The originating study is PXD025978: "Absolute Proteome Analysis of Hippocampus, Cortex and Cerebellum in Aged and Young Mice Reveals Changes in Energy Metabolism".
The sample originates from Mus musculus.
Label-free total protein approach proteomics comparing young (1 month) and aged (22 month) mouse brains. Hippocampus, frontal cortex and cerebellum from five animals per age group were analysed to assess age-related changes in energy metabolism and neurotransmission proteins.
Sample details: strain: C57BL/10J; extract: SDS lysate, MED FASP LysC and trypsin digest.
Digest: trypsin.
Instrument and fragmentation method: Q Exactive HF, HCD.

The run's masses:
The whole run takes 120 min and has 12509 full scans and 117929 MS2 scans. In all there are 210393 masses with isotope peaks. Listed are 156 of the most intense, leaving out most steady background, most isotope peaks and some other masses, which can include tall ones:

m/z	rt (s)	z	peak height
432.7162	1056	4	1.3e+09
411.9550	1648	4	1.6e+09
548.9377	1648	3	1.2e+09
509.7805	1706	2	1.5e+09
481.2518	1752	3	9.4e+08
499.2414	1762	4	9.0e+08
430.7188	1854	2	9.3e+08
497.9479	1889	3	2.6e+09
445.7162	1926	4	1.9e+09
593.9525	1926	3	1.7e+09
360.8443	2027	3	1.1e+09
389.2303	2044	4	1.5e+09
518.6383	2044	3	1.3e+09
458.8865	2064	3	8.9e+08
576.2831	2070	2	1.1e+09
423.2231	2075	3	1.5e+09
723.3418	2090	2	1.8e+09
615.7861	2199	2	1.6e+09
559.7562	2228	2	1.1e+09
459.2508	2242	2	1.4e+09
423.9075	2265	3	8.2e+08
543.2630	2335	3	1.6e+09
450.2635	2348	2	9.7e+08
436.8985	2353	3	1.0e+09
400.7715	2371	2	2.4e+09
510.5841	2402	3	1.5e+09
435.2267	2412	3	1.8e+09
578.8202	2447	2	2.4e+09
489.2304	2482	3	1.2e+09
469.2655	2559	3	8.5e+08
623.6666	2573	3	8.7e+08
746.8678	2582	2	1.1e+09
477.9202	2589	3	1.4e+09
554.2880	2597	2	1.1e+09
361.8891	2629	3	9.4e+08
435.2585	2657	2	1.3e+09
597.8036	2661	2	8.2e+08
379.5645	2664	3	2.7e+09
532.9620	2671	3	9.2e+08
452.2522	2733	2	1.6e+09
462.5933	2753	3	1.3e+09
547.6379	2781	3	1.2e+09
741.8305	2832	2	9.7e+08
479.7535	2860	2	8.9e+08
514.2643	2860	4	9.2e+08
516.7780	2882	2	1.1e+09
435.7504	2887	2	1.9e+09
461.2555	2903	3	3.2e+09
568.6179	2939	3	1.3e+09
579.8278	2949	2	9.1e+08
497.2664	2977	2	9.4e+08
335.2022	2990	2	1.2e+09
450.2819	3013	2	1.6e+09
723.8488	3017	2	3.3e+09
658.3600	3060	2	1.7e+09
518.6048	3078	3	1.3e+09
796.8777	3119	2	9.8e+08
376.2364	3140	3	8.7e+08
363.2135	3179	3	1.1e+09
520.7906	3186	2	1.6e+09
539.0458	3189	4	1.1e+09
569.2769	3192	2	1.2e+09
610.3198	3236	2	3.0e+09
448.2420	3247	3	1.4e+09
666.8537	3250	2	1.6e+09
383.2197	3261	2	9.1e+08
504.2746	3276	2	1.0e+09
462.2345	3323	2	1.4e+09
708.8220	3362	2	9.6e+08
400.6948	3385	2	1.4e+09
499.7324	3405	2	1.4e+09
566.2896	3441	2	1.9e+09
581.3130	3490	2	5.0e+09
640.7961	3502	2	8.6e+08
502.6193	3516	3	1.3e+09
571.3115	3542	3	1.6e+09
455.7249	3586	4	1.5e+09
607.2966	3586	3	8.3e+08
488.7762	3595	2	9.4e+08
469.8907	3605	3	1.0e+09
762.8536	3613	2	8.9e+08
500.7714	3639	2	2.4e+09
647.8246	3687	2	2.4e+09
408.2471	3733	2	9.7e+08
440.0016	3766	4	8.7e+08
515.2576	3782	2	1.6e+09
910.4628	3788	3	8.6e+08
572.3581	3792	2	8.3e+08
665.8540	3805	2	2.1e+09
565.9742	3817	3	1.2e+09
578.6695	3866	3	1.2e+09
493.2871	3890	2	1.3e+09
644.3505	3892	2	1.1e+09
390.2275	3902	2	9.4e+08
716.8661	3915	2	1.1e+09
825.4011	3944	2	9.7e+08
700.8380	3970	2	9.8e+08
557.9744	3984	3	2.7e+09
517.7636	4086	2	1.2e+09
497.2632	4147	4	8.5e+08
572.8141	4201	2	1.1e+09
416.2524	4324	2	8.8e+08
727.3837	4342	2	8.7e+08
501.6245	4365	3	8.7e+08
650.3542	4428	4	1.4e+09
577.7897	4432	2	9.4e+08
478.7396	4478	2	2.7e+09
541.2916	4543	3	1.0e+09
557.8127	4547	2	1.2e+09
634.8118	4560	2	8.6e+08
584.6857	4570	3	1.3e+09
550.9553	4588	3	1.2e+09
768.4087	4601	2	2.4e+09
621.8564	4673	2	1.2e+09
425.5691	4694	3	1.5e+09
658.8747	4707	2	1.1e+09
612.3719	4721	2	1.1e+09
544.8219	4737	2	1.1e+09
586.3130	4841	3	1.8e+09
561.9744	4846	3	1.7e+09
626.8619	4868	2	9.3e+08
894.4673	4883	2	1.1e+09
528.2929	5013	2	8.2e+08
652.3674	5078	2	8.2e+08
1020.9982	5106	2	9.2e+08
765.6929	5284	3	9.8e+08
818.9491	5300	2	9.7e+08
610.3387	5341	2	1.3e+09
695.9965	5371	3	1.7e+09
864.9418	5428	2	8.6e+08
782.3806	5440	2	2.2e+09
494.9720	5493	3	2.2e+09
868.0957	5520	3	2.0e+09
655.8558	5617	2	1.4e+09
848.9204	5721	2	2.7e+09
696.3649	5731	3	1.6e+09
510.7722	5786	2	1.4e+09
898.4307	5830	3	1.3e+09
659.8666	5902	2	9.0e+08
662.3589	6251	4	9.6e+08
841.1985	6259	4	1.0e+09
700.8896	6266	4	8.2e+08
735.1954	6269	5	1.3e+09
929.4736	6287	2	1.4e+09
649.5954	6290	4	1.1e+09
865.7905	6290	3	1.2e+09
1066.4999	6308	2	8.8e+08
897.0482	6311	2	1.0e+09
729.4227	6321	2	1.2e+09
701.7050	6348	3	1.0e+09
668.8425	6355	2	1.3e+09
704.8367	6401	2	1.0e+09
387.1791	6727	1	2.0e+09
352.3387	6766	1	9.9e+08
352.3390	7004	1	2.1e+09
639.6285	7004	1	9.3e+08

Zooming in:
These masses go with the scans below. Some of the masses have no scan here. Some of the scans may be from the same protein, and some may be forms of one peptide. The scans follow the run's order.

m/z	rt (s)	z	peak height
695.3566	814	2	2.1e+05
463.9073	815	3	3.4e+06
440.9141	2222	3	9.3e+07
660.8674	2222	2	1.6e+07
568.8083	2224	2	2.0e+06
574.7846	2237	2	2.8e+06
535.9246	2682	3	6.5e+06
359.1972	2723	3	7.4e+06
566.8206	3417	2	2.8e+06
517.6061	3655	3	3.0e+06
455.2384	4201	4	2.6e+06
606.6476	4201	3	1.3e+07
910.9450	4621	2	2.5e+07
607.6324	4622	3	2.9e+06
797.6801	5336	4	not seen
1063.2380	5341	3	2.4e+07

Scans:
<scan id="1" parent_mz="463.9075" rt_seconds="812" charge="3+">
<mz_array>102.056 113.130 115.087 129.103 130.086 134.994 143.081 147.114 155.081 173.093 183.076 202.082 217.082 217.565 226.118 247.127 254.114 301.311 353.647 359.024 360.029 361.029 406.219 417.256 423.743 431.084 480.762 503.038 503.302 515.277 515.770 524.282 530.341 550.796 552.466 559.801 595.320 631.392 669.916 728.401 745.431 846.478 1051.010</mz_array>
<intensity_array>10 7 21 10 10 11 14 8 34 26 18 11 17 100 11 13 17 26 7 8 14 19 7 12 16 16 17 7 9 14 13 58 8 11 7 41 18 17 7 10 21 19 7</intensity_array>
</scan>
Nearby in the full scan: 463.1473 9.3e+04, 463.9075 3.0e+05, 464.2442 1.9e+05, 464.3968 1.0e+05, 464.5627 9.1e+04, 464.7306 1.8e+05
Assignment: EAAASNTNTLNRK
How sure: 0.99
Protein: Voltage-dependent calcium channel gamma-8 subunit (Cacng8, Q8VHW2)
Assignments: 102.056 = a1, 115.087 = internal AA-CO, 129.103 = y1-H2O, 130.086 = y1-NH3, 143.081 = internal AA, 147.114 = y1, 173.093 = a2, 183.076 = b2-H2O, 202.082 = internal SN, 254.114 = b3-H2O, 417.256 = y3, 423.743 = y7++, 480.762 = y8++, 515.277 = y9-H2O++, 515.770 = y9-NH3++, 524.282 = y9++, 530.341 = y4, 550.796 = y10-H2O++, 559.801 = y10++, 595.320 = y11++, 631.392 = y5, 728.401 = y6-NH3, 745.431 = y6, 846.478 = y7

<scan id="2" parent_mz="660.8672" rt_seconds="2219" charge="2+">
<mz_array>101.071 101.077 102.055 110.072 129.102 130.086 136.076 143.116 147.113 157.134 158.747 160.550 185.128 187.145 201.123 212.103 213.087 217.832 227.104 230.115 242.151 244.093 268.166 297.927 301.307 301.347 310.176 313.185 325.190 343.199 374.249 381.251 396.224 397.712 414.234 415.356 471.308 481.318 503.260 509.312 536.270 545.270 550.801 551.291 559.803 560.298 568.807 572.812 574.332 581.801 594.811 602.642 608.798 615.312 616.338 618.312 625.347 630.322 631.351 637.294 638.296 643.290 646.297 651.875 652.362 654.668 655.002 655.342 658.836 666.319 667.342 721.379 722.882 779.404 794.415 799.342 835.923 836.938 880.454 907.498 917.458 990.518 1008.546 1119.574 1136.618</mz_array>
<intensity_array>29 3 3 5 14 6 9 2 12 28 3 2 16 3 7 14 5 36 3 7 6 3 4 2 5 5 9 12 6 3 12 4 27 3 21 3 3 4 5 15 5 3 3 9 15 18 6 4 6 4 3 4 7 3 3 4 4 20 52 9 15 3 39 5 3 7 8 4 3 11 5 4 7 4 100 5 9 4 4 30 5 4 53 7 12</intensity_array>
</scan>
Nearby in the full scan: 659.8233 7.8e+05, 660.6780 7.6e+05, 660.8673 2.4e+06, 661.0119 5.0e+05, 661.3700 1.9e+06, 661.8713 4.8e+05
Assignment: ALQTIYGAEARK
How sure: 0.99
Protein: Succinate dehydrogenase [ubiquinone] flavoprotein subunit, mitochondrial (Sdha, Q8K2B3)
Assignments: 101.071 = Q immonium, 102.055 = E immonium, 129.102 = y1-H2O, 130.086 = y1-NH3, 136.076 = Y immonium, 147.113 = y1, 157.134 = a2, 185.128 = b2, 212.103 = internal QT-H2O, 230.115 = internal QT, 242.151 = internal LQ, 313.185 = b3, 325.190 = internal LQT-H2O, 343.199 = internal LQT, 374.249 = y3, 396.224 = b4-H2O, 397.712 = y7++, 414.234 = b4, 509.312 = b5-H2O, 559.803 = y10-H2O++, 560.298 = y10-NH3++, 568.807 = y10++, 574.332 = y5, 616.338 = y11-H2O++, 625.347 = y11++, 631.351 = y6, 794.415 = y7, 907.498 = y8, 1008.546 = y9, 1119.574 = y10-NH3

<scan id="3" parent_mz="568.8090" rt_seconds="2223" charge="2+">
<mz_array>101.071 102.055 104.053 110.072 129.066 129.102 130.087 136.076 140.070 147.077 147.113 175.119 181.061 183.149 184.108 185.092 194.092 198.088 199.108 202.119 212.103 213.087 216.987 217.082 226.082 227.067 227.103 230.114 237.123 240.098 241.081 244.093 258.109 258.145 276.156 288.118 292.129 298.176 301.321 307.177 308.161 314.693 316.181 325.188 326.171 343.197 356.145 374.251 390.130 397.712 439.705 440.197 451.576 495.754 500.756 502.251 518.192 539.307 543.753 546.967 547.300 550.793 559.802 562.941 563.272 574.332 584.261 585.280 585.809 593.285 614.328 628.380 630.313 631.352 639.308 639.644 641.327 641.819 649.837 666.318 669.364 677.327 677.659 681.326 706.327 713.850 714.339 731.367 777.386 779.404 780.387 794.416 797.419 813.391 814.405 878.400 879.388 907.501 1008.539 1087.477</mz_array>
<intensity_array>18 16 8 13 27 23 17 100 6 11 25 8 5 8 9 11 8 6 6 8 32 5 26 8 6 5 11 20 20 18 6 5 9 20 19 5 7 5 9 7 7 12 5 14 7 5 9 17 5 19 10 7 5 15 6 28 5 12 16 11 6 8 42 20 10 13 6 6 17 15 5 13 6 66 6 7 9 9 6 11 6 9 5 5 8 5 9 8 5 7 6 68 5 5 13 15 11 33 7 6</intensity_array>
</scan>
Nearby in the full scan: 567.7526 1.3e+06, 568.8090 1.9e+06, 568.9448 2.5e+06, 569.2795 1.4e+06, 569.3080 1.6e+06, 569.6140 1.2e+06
Against scan 2, this peptide measures about 184.12 Da lighter. The two peak together, so the shorter may have broken off the longer in the ion source. Shared peaks include scan 2's y1, y3, y5, y6, y7, y7++, y8 and y9. Moved by the same mass: scan 2's b4 to 230.114 (b2 here).
Assignment: QTIYGAEARK
How sure: 0.99
Protein: Succinate dehydrogenase [ubiquinone] flavoprotein subunit, mitochondrial (Sdha, Q8K2B3)
Assignments: 101.071 = a1, 102.055 = E immonium, 129.066 = internal GA, 129.102 = y1-H2O, 130.087 = y1-NH3, 136.076 = Y immonium, 147.113 = y1, 202.119 = a2, 212.103 = b2-H2O, 213.087 = b2-NH3, 230.114 = b2, 240.098 = internal GAE-H2O, 258.109 = internal GAE, 292.129 = internal YGA, 307.177 = y6-H2O++, 316.181 = y6++, 325.188 = b3-H2O, 326.171 = b3-NH3, 343.197 = b3, 374.251 = y3, 397.712 = y7++, 495.754 = b9++, 559.802 = precursor-H2O++, 574.332 = y5, 614.328 = y6-NH3, 631.352 = y6, 777.386 = y7-NH3, 794.416 = y7, 907.501 = y8, 1008.539 = y9

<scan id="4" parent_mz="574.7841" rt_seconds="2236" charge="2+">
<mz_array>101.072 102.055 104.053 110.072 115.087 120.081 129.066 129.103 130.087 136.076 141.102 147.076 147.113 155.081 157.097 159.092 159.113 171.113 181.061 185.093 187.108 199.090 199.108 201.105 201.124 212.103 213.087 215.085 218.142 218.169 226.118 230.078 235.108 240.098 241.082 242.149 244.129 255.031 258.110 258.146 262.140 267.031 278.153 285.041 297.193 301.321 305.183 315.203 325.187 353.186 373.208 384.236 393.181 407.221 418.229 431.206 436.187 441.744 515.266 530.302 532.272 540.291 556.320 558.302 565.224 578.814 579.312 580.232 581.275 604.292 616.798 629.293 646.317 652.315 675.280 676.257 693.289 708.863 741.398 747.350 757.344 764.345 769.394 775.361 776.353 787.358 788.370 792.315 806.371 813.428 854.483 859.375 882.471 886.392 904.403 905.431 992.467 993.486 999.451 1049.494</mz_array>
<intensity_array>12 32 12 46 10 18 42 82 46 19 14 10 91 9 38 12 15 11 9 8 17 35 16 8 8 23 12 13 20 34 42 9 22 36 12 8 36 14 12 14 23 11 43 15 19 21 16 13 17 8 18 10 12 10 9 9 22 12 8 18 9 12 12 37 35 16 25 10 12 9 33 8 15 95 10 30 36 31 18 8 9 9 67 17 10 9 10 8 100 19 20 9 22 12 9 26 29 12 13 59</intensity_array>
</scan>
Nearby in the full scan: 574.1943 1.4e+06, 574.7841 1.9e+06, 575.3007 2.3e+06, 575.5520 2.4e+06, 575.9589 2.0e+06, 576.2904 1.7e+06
Assignment: VGSVLQEGCEK
How sure: 0.99
Protein: Succinate dehydrogenase [ubiquinone] flavoprotein subunit, mitochondrial (Sdha, Q8K2B3)
Assignments: 101.072 = Q immonium, 102.055 = E immonium, 129.103 = a2, 130.087 = y1-NH3, 147.113 = y1, 157.097 = b2, 226.118 = b3-H2O, 244.129 = b3, 258.146 = y2-H2O, 325.187 = b4-H2O, 436.187 = y4, 565.224 = y5, 675.280 = y6-H2O, 676.257 = y6-NH3, 693.289 = y6, 806.371 = y7, 992.467 = y9, 1049.494 = y10
Likely interfering peptide: RVQSSPNLLAAGRESQSPDSAK/4 at m/z 575.30, with 305.183 = y3, 384.236 = b3, 558.302 = b5, 604.292 = y6, 769.394 = b7

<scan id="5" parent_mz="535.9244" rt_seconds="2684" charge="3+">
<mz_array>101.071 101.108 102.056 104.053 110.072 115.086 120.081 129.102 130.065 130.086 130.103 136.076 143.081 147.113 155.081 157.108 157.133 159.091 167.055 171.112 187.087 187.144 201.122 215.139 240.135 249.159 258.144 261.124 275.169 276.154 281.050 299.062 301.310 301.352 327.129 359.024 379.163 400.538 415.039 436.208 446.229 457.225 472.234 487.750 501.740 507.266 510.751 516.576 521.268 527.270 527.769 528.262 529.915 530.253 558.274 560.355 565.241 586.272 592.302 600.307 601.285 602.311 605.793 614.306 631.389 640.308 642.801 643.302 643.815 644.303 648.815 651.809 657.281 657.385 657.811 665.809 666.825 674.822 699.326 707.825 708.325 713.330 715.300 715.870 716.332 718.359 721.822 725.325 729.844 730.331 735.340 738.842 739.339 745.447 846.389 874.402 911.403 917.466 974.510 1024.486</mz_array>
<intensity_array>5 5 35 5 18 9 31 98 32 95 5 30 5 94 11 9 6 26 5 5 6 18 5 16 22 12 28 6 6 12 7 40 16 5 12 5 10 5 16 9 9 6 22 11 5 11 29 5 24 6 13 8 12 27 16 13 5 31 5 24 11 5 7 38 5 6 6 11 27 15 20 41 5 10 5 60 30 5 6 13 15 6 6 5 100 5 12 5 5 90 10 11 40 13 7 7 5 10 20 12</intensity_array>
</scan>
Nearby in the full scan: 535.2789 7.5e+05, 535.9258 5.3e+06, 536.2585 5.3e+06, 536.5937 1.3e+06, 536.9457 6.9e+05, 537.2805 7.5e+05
Assignment: RWNEERGLWCEK
How sure: 0.99
Protein: Voltage-dependent calcium channel gamma-8 subunit (Cacng8, Q8VHW2)
Assignments: 101.108 = K immonium, 102.056 = E immonium, 129.102 = y1-H2O, 130.086 = y1-NH3, 147.113 = y1, 159.091 = W immonium, 171.112 = internal GL, 258.144 = y2-H2O, 276.154 = y2, 379.163 = y3, 436.208 = b6++, 446.229 = y7++, 457.225 = b3, 501.740 = y8-H2O++, 510.751 = y8++, 521.268 = b8++, 529.915 = precursor-H2O+++, 530.253 = precursor-NH3+++, 558.274 = a4, 565.241 = y4, 586.272 = b4, 605.793 = b9-NH3++, 614.306 = b9++, 665.809 = b10++, 716.332 = y11-H2O++, 721.822 = b11-NH3++, 725.325 = y11++, 730.331 = b11++, 735.340 = y6, 911.403 = b7-NH3, 1024.486 = b8-NH3

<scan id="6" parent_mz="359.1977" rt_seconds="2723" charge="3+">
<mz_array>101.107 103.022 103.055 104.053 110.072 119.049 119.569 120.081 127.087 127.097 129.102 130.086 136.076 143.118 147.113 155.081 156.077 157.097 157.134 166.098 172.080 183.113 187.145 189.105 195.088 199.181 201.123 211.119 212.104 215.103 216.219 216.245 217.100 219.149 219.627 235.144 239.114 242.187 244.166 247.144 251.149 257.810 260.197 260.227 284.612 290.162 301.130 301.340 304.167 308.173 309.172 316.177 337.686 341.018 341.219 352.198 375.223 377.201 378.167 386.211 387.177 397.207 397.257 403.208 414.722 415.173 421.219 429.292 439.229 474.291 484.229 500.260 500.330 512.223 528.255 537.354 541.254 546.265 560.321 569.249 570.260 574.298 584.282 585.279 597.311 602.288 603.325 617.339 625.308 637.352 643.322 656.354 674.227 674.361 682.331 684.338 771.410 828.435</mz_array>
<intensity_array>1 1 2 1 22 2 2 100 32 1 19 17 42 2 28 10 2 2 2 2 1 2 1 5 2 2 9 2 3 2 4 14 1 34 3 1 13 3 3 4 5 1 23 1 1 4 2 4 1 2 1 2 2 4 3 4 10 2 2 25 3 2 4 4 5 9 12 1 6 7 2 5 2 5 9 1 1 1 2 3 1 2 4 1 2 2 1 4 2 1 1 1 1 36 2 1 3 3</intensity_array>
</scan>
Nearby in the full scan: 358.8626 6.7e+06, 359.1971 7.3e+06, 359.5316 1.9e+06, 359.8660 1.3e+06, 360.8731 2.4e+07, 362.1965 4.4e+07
Assignment: HTLSYVDIK
How sure: 0.99
Protein: Succinate dehydrogenase [ubiquinone] flavoprotein subunit, mitochondrial (Sdha, Q8K2B3)
Assignments: 101.107 = K immonium, 110.072 = H immonium, 129.102 = y1-H2O, 130.086 = y1-NH3, 136.076 = Y immonium, 147.113 = y1, 211.119 = a2, 239.114 = b2, 242.187 = y2-H2O, 260.197 = y2, 352.198 = b3, 375.223 = y3, 378.167 = internal YVD, 421.219 = b4-H2O, 439.229 = b4, 474.291 = y4, 574.298 = a5, 584.282 = b5-H2O, 602.288 = b5, 637.352 = y5

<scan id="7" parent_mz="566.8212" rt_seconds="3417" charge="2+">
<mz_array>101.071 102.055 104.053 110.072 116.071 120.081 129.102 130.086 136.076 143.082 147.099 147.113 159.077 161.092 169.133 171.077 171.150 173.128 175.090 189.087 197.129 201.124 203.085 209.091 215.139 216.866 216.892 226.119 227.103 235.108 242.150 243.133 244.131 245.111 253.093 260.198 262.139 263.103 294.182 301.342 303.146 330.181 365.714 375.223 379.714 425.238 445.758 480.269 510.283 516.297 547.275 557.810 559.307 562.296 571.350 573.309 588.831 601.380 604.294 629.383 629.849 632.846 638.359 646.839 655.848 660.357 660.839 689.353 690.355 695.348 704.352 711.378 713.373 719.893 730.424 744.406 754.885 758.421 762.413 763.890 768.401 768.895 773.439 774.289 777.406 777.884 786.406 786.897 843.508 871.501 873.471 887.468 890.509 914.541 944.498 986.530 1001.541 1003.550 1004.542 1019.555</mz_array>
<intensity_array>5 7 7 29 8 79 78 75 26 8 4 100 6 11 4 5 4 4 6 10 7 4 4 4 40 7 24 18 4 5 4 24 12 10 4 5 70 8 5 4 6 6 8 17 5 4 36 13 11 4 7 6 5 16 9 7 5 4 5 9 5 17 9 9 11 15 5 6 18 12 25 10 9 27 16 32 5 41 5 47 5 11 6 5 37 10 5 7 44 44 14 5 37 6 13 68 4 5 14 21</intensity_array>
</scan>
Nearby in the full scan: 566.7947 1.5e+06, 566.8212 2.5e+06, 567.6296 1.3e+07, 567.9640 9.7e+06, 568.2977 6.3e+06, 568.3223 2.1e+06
Assignment: LEYRPVIDK
How sure: 0.99
Protein: Succinate dehydrogenase [ubiquinone] flavoprotein subunit, mitochondrial (Sdha, Q8K2B3)
Assignments: 102.055 = E immonium, 129.102 = y1-H2O, 130.086 = y1-NH3, 136.076 = Y immonium, 147.113 = y1, 169.133 = internal PV-CO, 197.129 = internal PV, 215.139 = a2, 243.133 = b2, 244.131 = y2-H2O, 245.111 = y2-NH3, 262.139 = y2, 330.181 = b5++, 375.223 = y3, 379.714 = b6++, 425.238 = internal PVID, 445.758 = y7++, 510.283 = y8++, 557.810 = precursor-H2O++, 562.296 = b4, 571.350 = y5, 730.424 = a6, 758.421 = b6, 843.508 = a7, 871.501 = b7, 890.509 = y7, 986.530 = b8, 1001.541 = y8-H2O, 1019.555 = y8

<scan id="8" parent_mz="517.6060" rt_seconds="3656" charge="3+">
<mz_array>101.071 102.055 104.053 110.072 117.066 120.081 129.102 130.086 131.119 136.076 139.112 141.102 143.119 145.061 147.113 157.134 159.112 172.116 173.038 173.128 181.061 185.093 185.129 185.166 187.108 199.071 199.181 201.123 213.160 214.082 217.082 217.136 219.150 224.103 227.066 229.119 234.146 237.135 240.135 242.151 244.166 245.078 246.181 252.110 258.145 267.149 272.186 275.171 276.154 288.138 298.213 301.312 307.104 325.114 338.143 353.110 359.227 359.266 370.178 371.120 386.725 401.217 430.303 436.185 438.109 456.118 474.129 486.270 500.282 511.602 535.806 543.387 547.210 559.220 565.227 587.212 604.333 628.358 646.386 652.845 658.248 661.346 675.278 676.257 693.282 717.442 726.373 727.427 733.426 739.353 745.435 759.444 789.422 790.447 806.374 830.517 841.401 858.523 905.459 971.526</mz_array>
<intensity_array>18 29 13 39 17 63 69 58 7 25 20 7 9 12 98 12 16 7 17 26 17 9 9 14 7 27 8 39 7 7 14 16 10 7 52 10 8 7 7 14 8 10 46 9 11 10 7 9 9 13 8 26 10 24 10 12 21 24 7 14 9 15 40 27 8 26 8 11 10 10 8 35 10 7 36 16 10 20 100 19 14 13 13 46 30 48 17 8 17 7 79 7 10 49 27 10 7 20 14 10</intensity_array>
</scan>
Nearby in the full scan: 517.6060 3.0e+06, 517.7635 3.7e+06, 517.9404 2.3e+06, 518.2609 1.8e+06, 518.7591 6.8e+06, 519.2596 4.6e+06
Against scan 4, this peptide measures about 402.24 Da heavier. The peaks in common include that scan's y1, y4, y5, y6 and y7.
Assignment: VFRVGSVLQEGCEK
How sure: 0.99
Protein: Succinate dehydrogenase [ubiquinone] flavoprotein subunit, mitochondrial (Sdha, Q8K2B3)
Assignments: 101.071 = Q immonium, 102.055 = E immonium, 120.081 = F immonium, 129.102 = y1-H2O, 130.086 = y1-NH3, 147.113 = y1, 219.150 = a2, 258.145 = y2-H2O, 276.154 = y2, 338.143 = y6-H2O++, 436.185 = y4, 511.602 = precursor-H2O+++, 547.210 = y5-H2O, 565.227 = y5, 628.358 = b6-H2O, 652.845 = y12++, 675.278 = y6-H2O, 676.257 = y6-NH3, 693.282 = y6, 717.442 = a7, 726.373 = y13++, 727.427 = b7-H2O, 745.435 = b7, 806.374 = y7, 858.523 = b8

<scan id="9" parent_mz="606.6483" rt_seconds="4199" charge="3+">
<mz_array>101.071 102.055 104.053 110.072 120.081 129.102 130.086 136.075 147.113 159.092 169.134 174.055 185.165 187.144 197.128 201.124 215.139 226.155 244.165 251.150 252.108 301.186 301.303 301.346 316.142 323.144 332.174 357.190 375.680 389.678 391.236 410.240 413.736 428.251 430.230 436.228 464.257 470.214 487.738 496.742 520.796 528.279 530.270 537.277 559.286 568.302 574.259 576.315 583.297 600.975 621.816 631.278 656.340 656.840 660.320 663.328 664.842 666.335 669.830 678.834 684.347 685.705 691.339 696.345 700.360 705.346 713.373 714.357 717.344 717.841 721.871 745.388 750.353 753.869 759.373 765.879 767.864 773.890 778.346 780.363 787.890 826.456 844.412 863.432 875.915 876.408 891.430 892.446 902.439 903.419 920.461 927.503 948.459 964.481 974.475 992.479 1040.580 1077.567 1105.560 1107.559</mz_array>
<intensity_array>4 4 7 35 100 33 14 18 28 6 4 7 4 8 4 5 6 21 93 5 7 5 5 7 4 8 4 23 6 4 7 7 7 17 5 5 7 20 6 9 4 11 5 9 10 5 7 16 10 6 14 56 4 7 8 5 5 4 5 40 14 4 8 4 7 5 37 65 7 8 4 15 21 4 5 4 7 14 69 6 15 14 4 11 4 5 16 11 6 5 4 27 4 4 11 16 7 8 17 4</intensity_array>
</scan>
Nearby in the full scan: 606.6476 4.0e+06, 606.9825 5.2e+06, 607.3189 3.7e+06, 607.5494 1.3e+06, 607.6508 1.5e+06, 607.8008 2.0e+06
Assignment: DRGSSAGFLTLHNAFPK
How sure: 0.99
Protein: Voltage-dependent calcium channel gamma-8 subunit (Cacng8, Q8VHW2)
Assignments: 110.072 = H immonium, 120.081 = F immonium, 129.102 = y1-H2O, 130.086 = y1-NH3, 147.113 = y1, 187.144 = internal LT-CO, 197.128 = internal LT-H2O, 215.139 = internal LT, 226.155 = y2-H2O, 244.165 = y2, 251.150 = internal LH, 252.108 = internal HN, 316.142 = b7++, 323.144 = internal HNA, 357.190 = y6++, 389.678 = b8++, 391.236 = y3, 413.736 = y7++, 436.228 = internal LHNA, 464.257 = y8++, 470.214 = internal HNAF, 487.738 = b10-H2O++, 496.742 = b10++, 520.796 = y9++, 559.286 = y5-NH3, 568.302 = y16+++, 574.259 = b6, 576.315 = y5, 600.975 = precursor-NH3+++, 621.816 = b12++, 631.278 = b7, 669.830 = b13-H2O++, 678.834 = b13++, 696.345 = y6-NH3, 705.346 = b14-H2O++, 713.373 = y6, 714.357 = b14++, 745.388 = y14++, 750.353 = a8, 778.346 = b8, 787.890 = b15++, 826.456 = y7, 863.432 = a9, 891.430 = b9, 927.503 = y8, 964.481 = a10, 974.475 = b10-H2O, 992.479 = b10, 1040.580 = y9, 1077.567 = a11, 1105.560 = b11

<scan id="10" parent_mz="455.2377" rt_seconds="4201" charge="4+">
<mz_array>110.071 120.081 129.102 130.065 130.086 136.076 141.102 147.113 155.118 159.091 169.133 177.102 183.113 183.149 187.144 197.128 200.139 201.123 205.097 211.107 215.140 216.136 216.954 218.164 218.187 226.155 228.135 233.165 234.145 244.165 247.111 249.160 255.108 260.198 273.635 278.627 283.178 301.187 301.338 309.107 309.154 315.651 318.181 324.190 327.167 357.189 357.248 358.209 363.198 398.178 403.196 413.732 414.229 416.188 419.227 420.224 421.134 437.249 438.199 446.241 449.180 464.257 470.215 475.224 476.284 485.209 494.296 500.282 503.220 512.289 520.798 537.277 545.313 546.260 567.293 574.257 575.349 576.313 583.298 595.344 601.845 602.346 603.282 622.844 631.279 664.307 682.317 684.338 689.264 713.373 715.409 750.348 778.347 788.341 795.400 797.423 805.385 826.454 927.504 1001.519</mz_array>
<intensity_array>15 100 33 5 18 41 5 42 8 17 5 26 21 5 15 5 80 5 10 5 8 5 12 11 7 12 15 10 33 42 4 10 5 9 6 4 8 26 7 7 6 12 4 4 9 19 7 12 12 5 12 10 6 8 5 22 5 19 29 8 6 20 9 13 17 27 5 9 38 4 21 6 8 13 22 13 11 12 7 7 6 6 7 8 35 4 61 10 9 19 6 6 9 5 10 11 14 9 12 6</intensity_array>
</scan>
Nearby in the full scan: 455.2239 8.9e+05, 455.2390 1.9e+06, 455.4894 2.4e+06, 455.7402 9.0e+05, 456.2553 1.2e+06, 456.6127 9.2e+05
Same neutral mass as scan 9, in a different charge state and at about the same time. The peaks in common include scan 9's y5, y6, y6++, y7, y7++, y8, y8++ and y9++.
Assignment: DRGSSAGFLTLHNAFPK
How sure: 0.99
Protein: Voltage-dependent calcium channel gamma-8 subunit (Cacng8, Q8VHW2)
Assignments: 110.071 = H immonium, 120.081 = F immonium, 129.102 = y1-H2O, 130.086 = y1-NH3, 147.113 = y1, 226.155 = y2-H2O, 244.165 = y2, 255.108 = b2-NH3, 278.627 = b6-H2O++, 318.181 = internal GFL, 357.189 = y6++, 398.178 = b4-H2O, 413.732 = y7++, 416.188 = b4, 419.227 = internal GFLT, 464.257 = y8++, 470.215 = internal HNAF, 475.224 = a5, 485.209 = b5-H2O, 503.220 = b5, 512.289 = y9-NH3++, 520.798 = y9++, 546.260 = a6, 574.257 = b6, 576.313 = y5, 603.282 = a7, 622.844 = y11++, 631.279 = b7, 713.373 = y6, 750.348 = a8, 778.347 = b8, 826.454 = y7, 927.504 = y8

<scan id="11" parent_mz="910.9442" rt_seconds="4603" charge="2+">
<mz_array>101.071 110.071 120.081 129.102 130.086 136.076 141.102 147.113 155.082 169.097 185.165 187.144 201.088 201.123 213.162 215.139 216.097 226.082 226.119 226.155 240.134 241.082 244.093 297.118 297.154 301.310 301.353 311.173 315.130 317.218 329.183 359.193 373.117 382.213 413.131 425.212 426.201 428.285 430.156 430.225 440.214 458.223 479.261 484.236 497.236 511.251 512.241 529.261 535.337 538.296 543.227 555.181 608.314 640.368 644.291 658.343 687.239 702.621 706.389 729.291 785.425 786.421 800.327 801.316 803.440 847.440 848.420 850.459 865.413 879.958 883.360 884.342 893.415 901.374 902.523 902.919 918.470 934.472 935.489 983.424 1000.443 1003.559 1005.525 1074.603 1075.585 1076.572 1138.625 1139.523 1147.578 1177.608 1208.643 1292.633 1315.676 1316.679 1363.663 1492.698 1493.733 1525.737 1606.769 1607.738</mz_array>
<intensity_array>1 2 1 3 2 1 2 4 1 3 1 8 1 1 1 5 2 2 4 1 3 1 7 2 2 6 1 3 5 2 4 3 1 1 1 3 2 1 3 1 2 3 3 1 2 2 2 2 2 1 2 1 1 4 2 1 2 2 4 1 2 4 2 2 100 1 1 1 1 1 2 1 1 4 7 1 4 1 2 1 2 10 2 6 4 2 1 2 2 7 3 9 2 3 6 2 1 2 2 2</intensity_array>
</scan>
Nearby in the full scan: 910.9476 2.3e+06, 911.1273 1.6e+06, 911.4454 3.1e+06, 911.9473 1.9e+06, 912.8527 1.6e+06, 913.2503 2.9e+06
Assignment: TLNEADCATVPPAIRSY
How sure: 0.99
Protein: Succinate dehydrogenase [ubiquinone] flavoprotein subunit, mitochondrial (Sdha, Q8K2B3)
Assignments: 136.076 = Y immonium, 141.102 = internal PA-CO, 169.097 = internal PA, 187.144 = a2, 201.088 = internal EA, 201.123 = internal TV, 215.139 = b2, 216.097 = internal NE-CO, 226.082 = internal NE-H2O, 244.093 = internal NE, 297.118 = internal NEA-H2O, 311.173 = b3-H2O, 315.130 = internal NEA, 329.183 = b3, 425.212 = y3, 430.156 = internal NEAD, 440.214 = b4-H2O, 458.223 = b4, 511.251 = b5-H2O, 512.241 = b5-NH3, 529.261 = b5, 535.337 = internal PPAIR, 538.296 = y4, 644.291 = b6, 706.389 = y6, 729.291 = b7-H2O, 785.425 = y7-H2O, 786.421 = y7-NH3, 800.327 = b8-H2O, 801.316 = b8-NH3, 803.440 = y7, 901.374 = b9-H2O, 902.523 = y8, 1000.443 = b10-H2O, 1003.559 = y9, 1074.603 = y10, 1177.608 = y11, 1292.633 = y12, 1363.663 = y13, 1492.698 = y14, 1606.769 = y15

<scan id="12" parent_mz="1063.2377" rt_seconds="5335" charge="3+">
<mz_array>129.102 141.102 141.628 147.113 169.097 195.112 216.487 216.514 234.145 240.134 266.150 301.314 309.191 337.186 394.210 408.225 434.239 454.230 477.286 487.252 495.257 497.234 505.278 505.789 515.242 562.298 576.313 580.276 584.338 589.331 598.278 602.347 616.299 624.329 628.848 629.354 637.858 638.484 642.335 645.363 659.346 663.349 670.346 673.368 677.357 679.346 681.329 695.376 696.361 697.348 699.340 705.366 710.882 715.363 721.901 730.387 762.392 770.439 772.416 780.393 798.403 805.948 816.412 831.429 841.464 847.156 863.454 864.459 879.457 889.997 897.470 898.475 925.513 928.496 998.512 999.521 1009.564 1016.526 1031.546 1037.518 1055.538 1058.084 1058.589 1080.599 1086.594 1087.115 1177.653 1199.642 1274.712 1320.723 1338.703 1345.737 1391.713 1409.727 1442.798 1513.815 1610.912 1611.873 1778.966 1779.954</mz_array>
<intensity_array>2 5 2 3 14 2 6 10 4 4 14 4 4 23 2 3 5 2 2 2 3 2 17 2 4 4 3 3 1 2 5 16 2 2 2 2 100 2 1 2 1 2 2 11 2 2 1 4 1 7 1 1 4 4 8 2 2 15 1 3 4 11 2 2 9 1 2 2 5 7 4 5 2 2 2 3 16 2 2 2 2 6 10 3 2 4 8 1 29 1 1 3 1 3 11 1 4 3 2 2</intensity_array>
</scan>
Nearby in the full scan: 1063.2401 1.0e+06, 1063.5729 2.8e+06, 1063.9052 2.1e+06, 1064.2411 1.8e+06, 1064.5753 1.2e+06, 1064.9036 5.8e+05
Assignment: EAASGVTVTVTGPPAAPAPAPAPPAPAAPAPGTLSK
How sure: 0.99
Protein: Voltage-dependent calcium channel gamma-8 subunit (Cacng8, Q8VHW2)
Assignments: 129.102 = y1-H2O, 141.102 = internal PA-CO, 147.113 = y1, 169.097 = internal PA, 195.112 = internal PP, 234.145 = y2, 240.134 = internal PAA, 266.150 = internal PPA, 337.186 = internal PPAA, 408.225 = internal PAAPA, 434.239 = internal PPAAP, 487.252 = a6, 497.234 = b6-H2O, 505.278 = y11++, 515.242 = b6, 584.338 = y6-H2O, 589.331 = y13++, 598.278 = b7-H2O, 602.347 = y6, 616.299 = b7, 628.848 = y14-H2O++, 629.354 = y14-NH3++, 637.858 = y14++, 673.368 = y15++, 697.348 = b8-H2O, 715.363 = b8, 721.901 = y16++, 770.439 = y8, 798.403 = b9-H2O, 805.948 = y18++, 816.412 = b9, 841.464 = y9, 889.997 = y20++, 897.470 = b10-H2O, 898.475 = b10-H2O isotope, 925.513 = y21++, 998.512 = b11-H2O, 1009.564 = y11, 1016.526 = b11, 1055.538 = b12-H2O, 1058.084 = y24++, 1058.589 = y24++ isotope, 1080.599 = y12, 1086.594 = y25++, 1177.653 = y13, 1274.712 = y14, 1338.703 = b15, 1345.737 = y15, 1391.713 = b16-H2O, 1409.727 = b16, 1442.798 = y16, 1513.815 = y17, 1610.912 = y18, 1778.966 = y20, 1779.954 = y20 isotope

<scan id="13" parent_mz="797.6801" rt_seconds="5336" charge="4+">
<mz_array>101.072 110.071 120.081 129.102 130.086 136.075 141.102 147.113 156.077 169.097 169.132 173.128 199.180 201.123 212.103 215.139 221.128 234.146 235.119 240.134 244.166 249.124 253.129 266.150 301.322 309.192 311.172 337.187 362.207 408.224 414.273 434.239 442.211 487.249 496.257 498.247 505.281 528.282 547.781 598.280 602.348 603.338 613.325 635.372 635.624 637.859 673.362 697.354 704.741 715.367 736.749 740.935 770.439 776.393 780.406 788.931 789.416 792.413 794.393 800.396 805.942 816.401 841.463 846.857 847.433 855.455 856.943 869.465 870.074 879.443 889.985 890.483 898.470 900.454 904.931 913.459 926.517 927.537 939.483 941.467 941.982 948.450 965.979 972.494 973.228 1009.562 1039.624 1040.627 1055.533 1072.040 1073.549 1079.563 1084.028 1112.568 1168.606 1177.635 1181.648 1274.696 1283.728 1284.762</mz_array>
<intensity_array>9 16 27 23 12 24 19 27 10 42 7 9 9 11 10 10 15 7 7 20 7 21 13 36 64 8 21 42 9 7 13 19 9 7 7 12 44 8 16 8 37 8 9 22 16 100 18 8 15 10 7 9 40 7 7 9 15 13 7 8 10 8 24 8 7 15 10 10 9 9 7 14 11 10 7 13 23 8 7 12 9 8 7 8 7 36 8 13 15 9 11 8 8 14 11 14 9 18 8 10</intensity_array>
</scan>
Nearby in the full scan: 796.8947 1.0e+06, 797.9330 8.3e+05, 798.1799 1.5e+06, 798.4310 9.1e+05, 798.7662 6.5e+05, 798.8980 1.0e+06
The same neutral mass as scan 12, in a different charge state and at about the same time. Shared peaks include that scan's y11, y11++, y13, y14, y14++, y15++, y18++ and y20++.
Assignment: EAASGVTVTVTGPPAAPAPAPAPPAPAAPAPGTLSK
How sure: 0.90
Protein: Voltage-dependent calcium channel gamma-8 subunit (Cacng8, Q8VHW2)
Assignments: 129.102 = y1-H2O, 130.086 = y1-NH3, 147.113 = y1, 234.146 = y2, 240.134 = internal PAA, 266.150 = internal PPA, 311.172 = internal AAPA, 337.187 = internal PPAA, 408.224 = internal PAAPA, 434.239 = internal PPAAP, 505.281 = y11++, 598.280 = b7-H2O, 602.348 = y6, 637.859 = y14++, 673.362 = y15++, 697.354 = b8-H2O, 715.367 = b8, 770.439 = y8, 805.942 = y18++, 816.401 = b9, 841.463 = y9, 889.985 = y20++, 890.483 = y20++ isotope, 1009.562 = y11, 1055.533 = b12-H2O, 1073.549 = b12, 1177.635 = y13, 1274.696 = y14

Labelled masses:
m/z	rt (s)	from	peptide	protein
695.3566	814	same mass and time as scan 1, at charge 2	EAAASNTNTLNRK	Cacng8
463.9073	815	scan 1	EAAASNTNTLNRK	Cacng8
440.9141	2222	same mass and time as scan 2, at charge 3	ALQTIYGAEARK	Sdha
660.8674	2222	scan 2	ALQTIYGAEARK	Sdha
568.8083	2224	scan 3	QTIYGAEARK	Sdha
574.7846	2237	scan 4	VGSVLQEGCEK	Sdha
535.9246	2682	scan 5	RWNEERGLWCEK	Cacng8
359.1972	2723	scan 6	HTLSYVDIK	Sdha
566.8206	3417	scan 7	LEYRPVIDK	Sdha
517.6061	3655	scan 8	VFRVGSVLQEGCEK	Sdha
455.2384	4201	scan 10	DRGSSAGFLTLHNAFPK	Cacng8
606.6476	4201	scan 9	DRGSSAGFLTLHNAFPK	Cacng8
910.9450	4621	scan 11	TLNEADCATVPPAIRSY	Sdha
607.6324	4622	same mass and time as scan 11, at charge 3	TLNEADCATVPPAIRSY	Sdha
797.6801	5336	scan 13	EAASGVTVTVTGPPAAPAPAPAPPAPAAPAPGTLSK	Cacng8
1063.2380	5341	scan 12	EAASGVTVTVTGPPAAPAPAPAPPAPAAPAPGTLSK	Cacng8

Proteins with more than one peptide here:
- Scans 1, 5, 9, 10, 12 and 13: 4 peptides of Voltage-dependent calcium channel gamma-8 subunit (Cacng8, Q8VHW2). These scans cover residues 6-17 and 354-419 of its 423 residues.
- Scans 2, 3, 4, 6, 7, 8 and 11: 7 peptides of Succinate dehydrogenase [ubiquinone] flavoprotein subunit, mitochondrial (Sdha, Q8K2B3). These scans cover residues 525-538, 575-586, 625-633 and 639-664 of its 664 residues.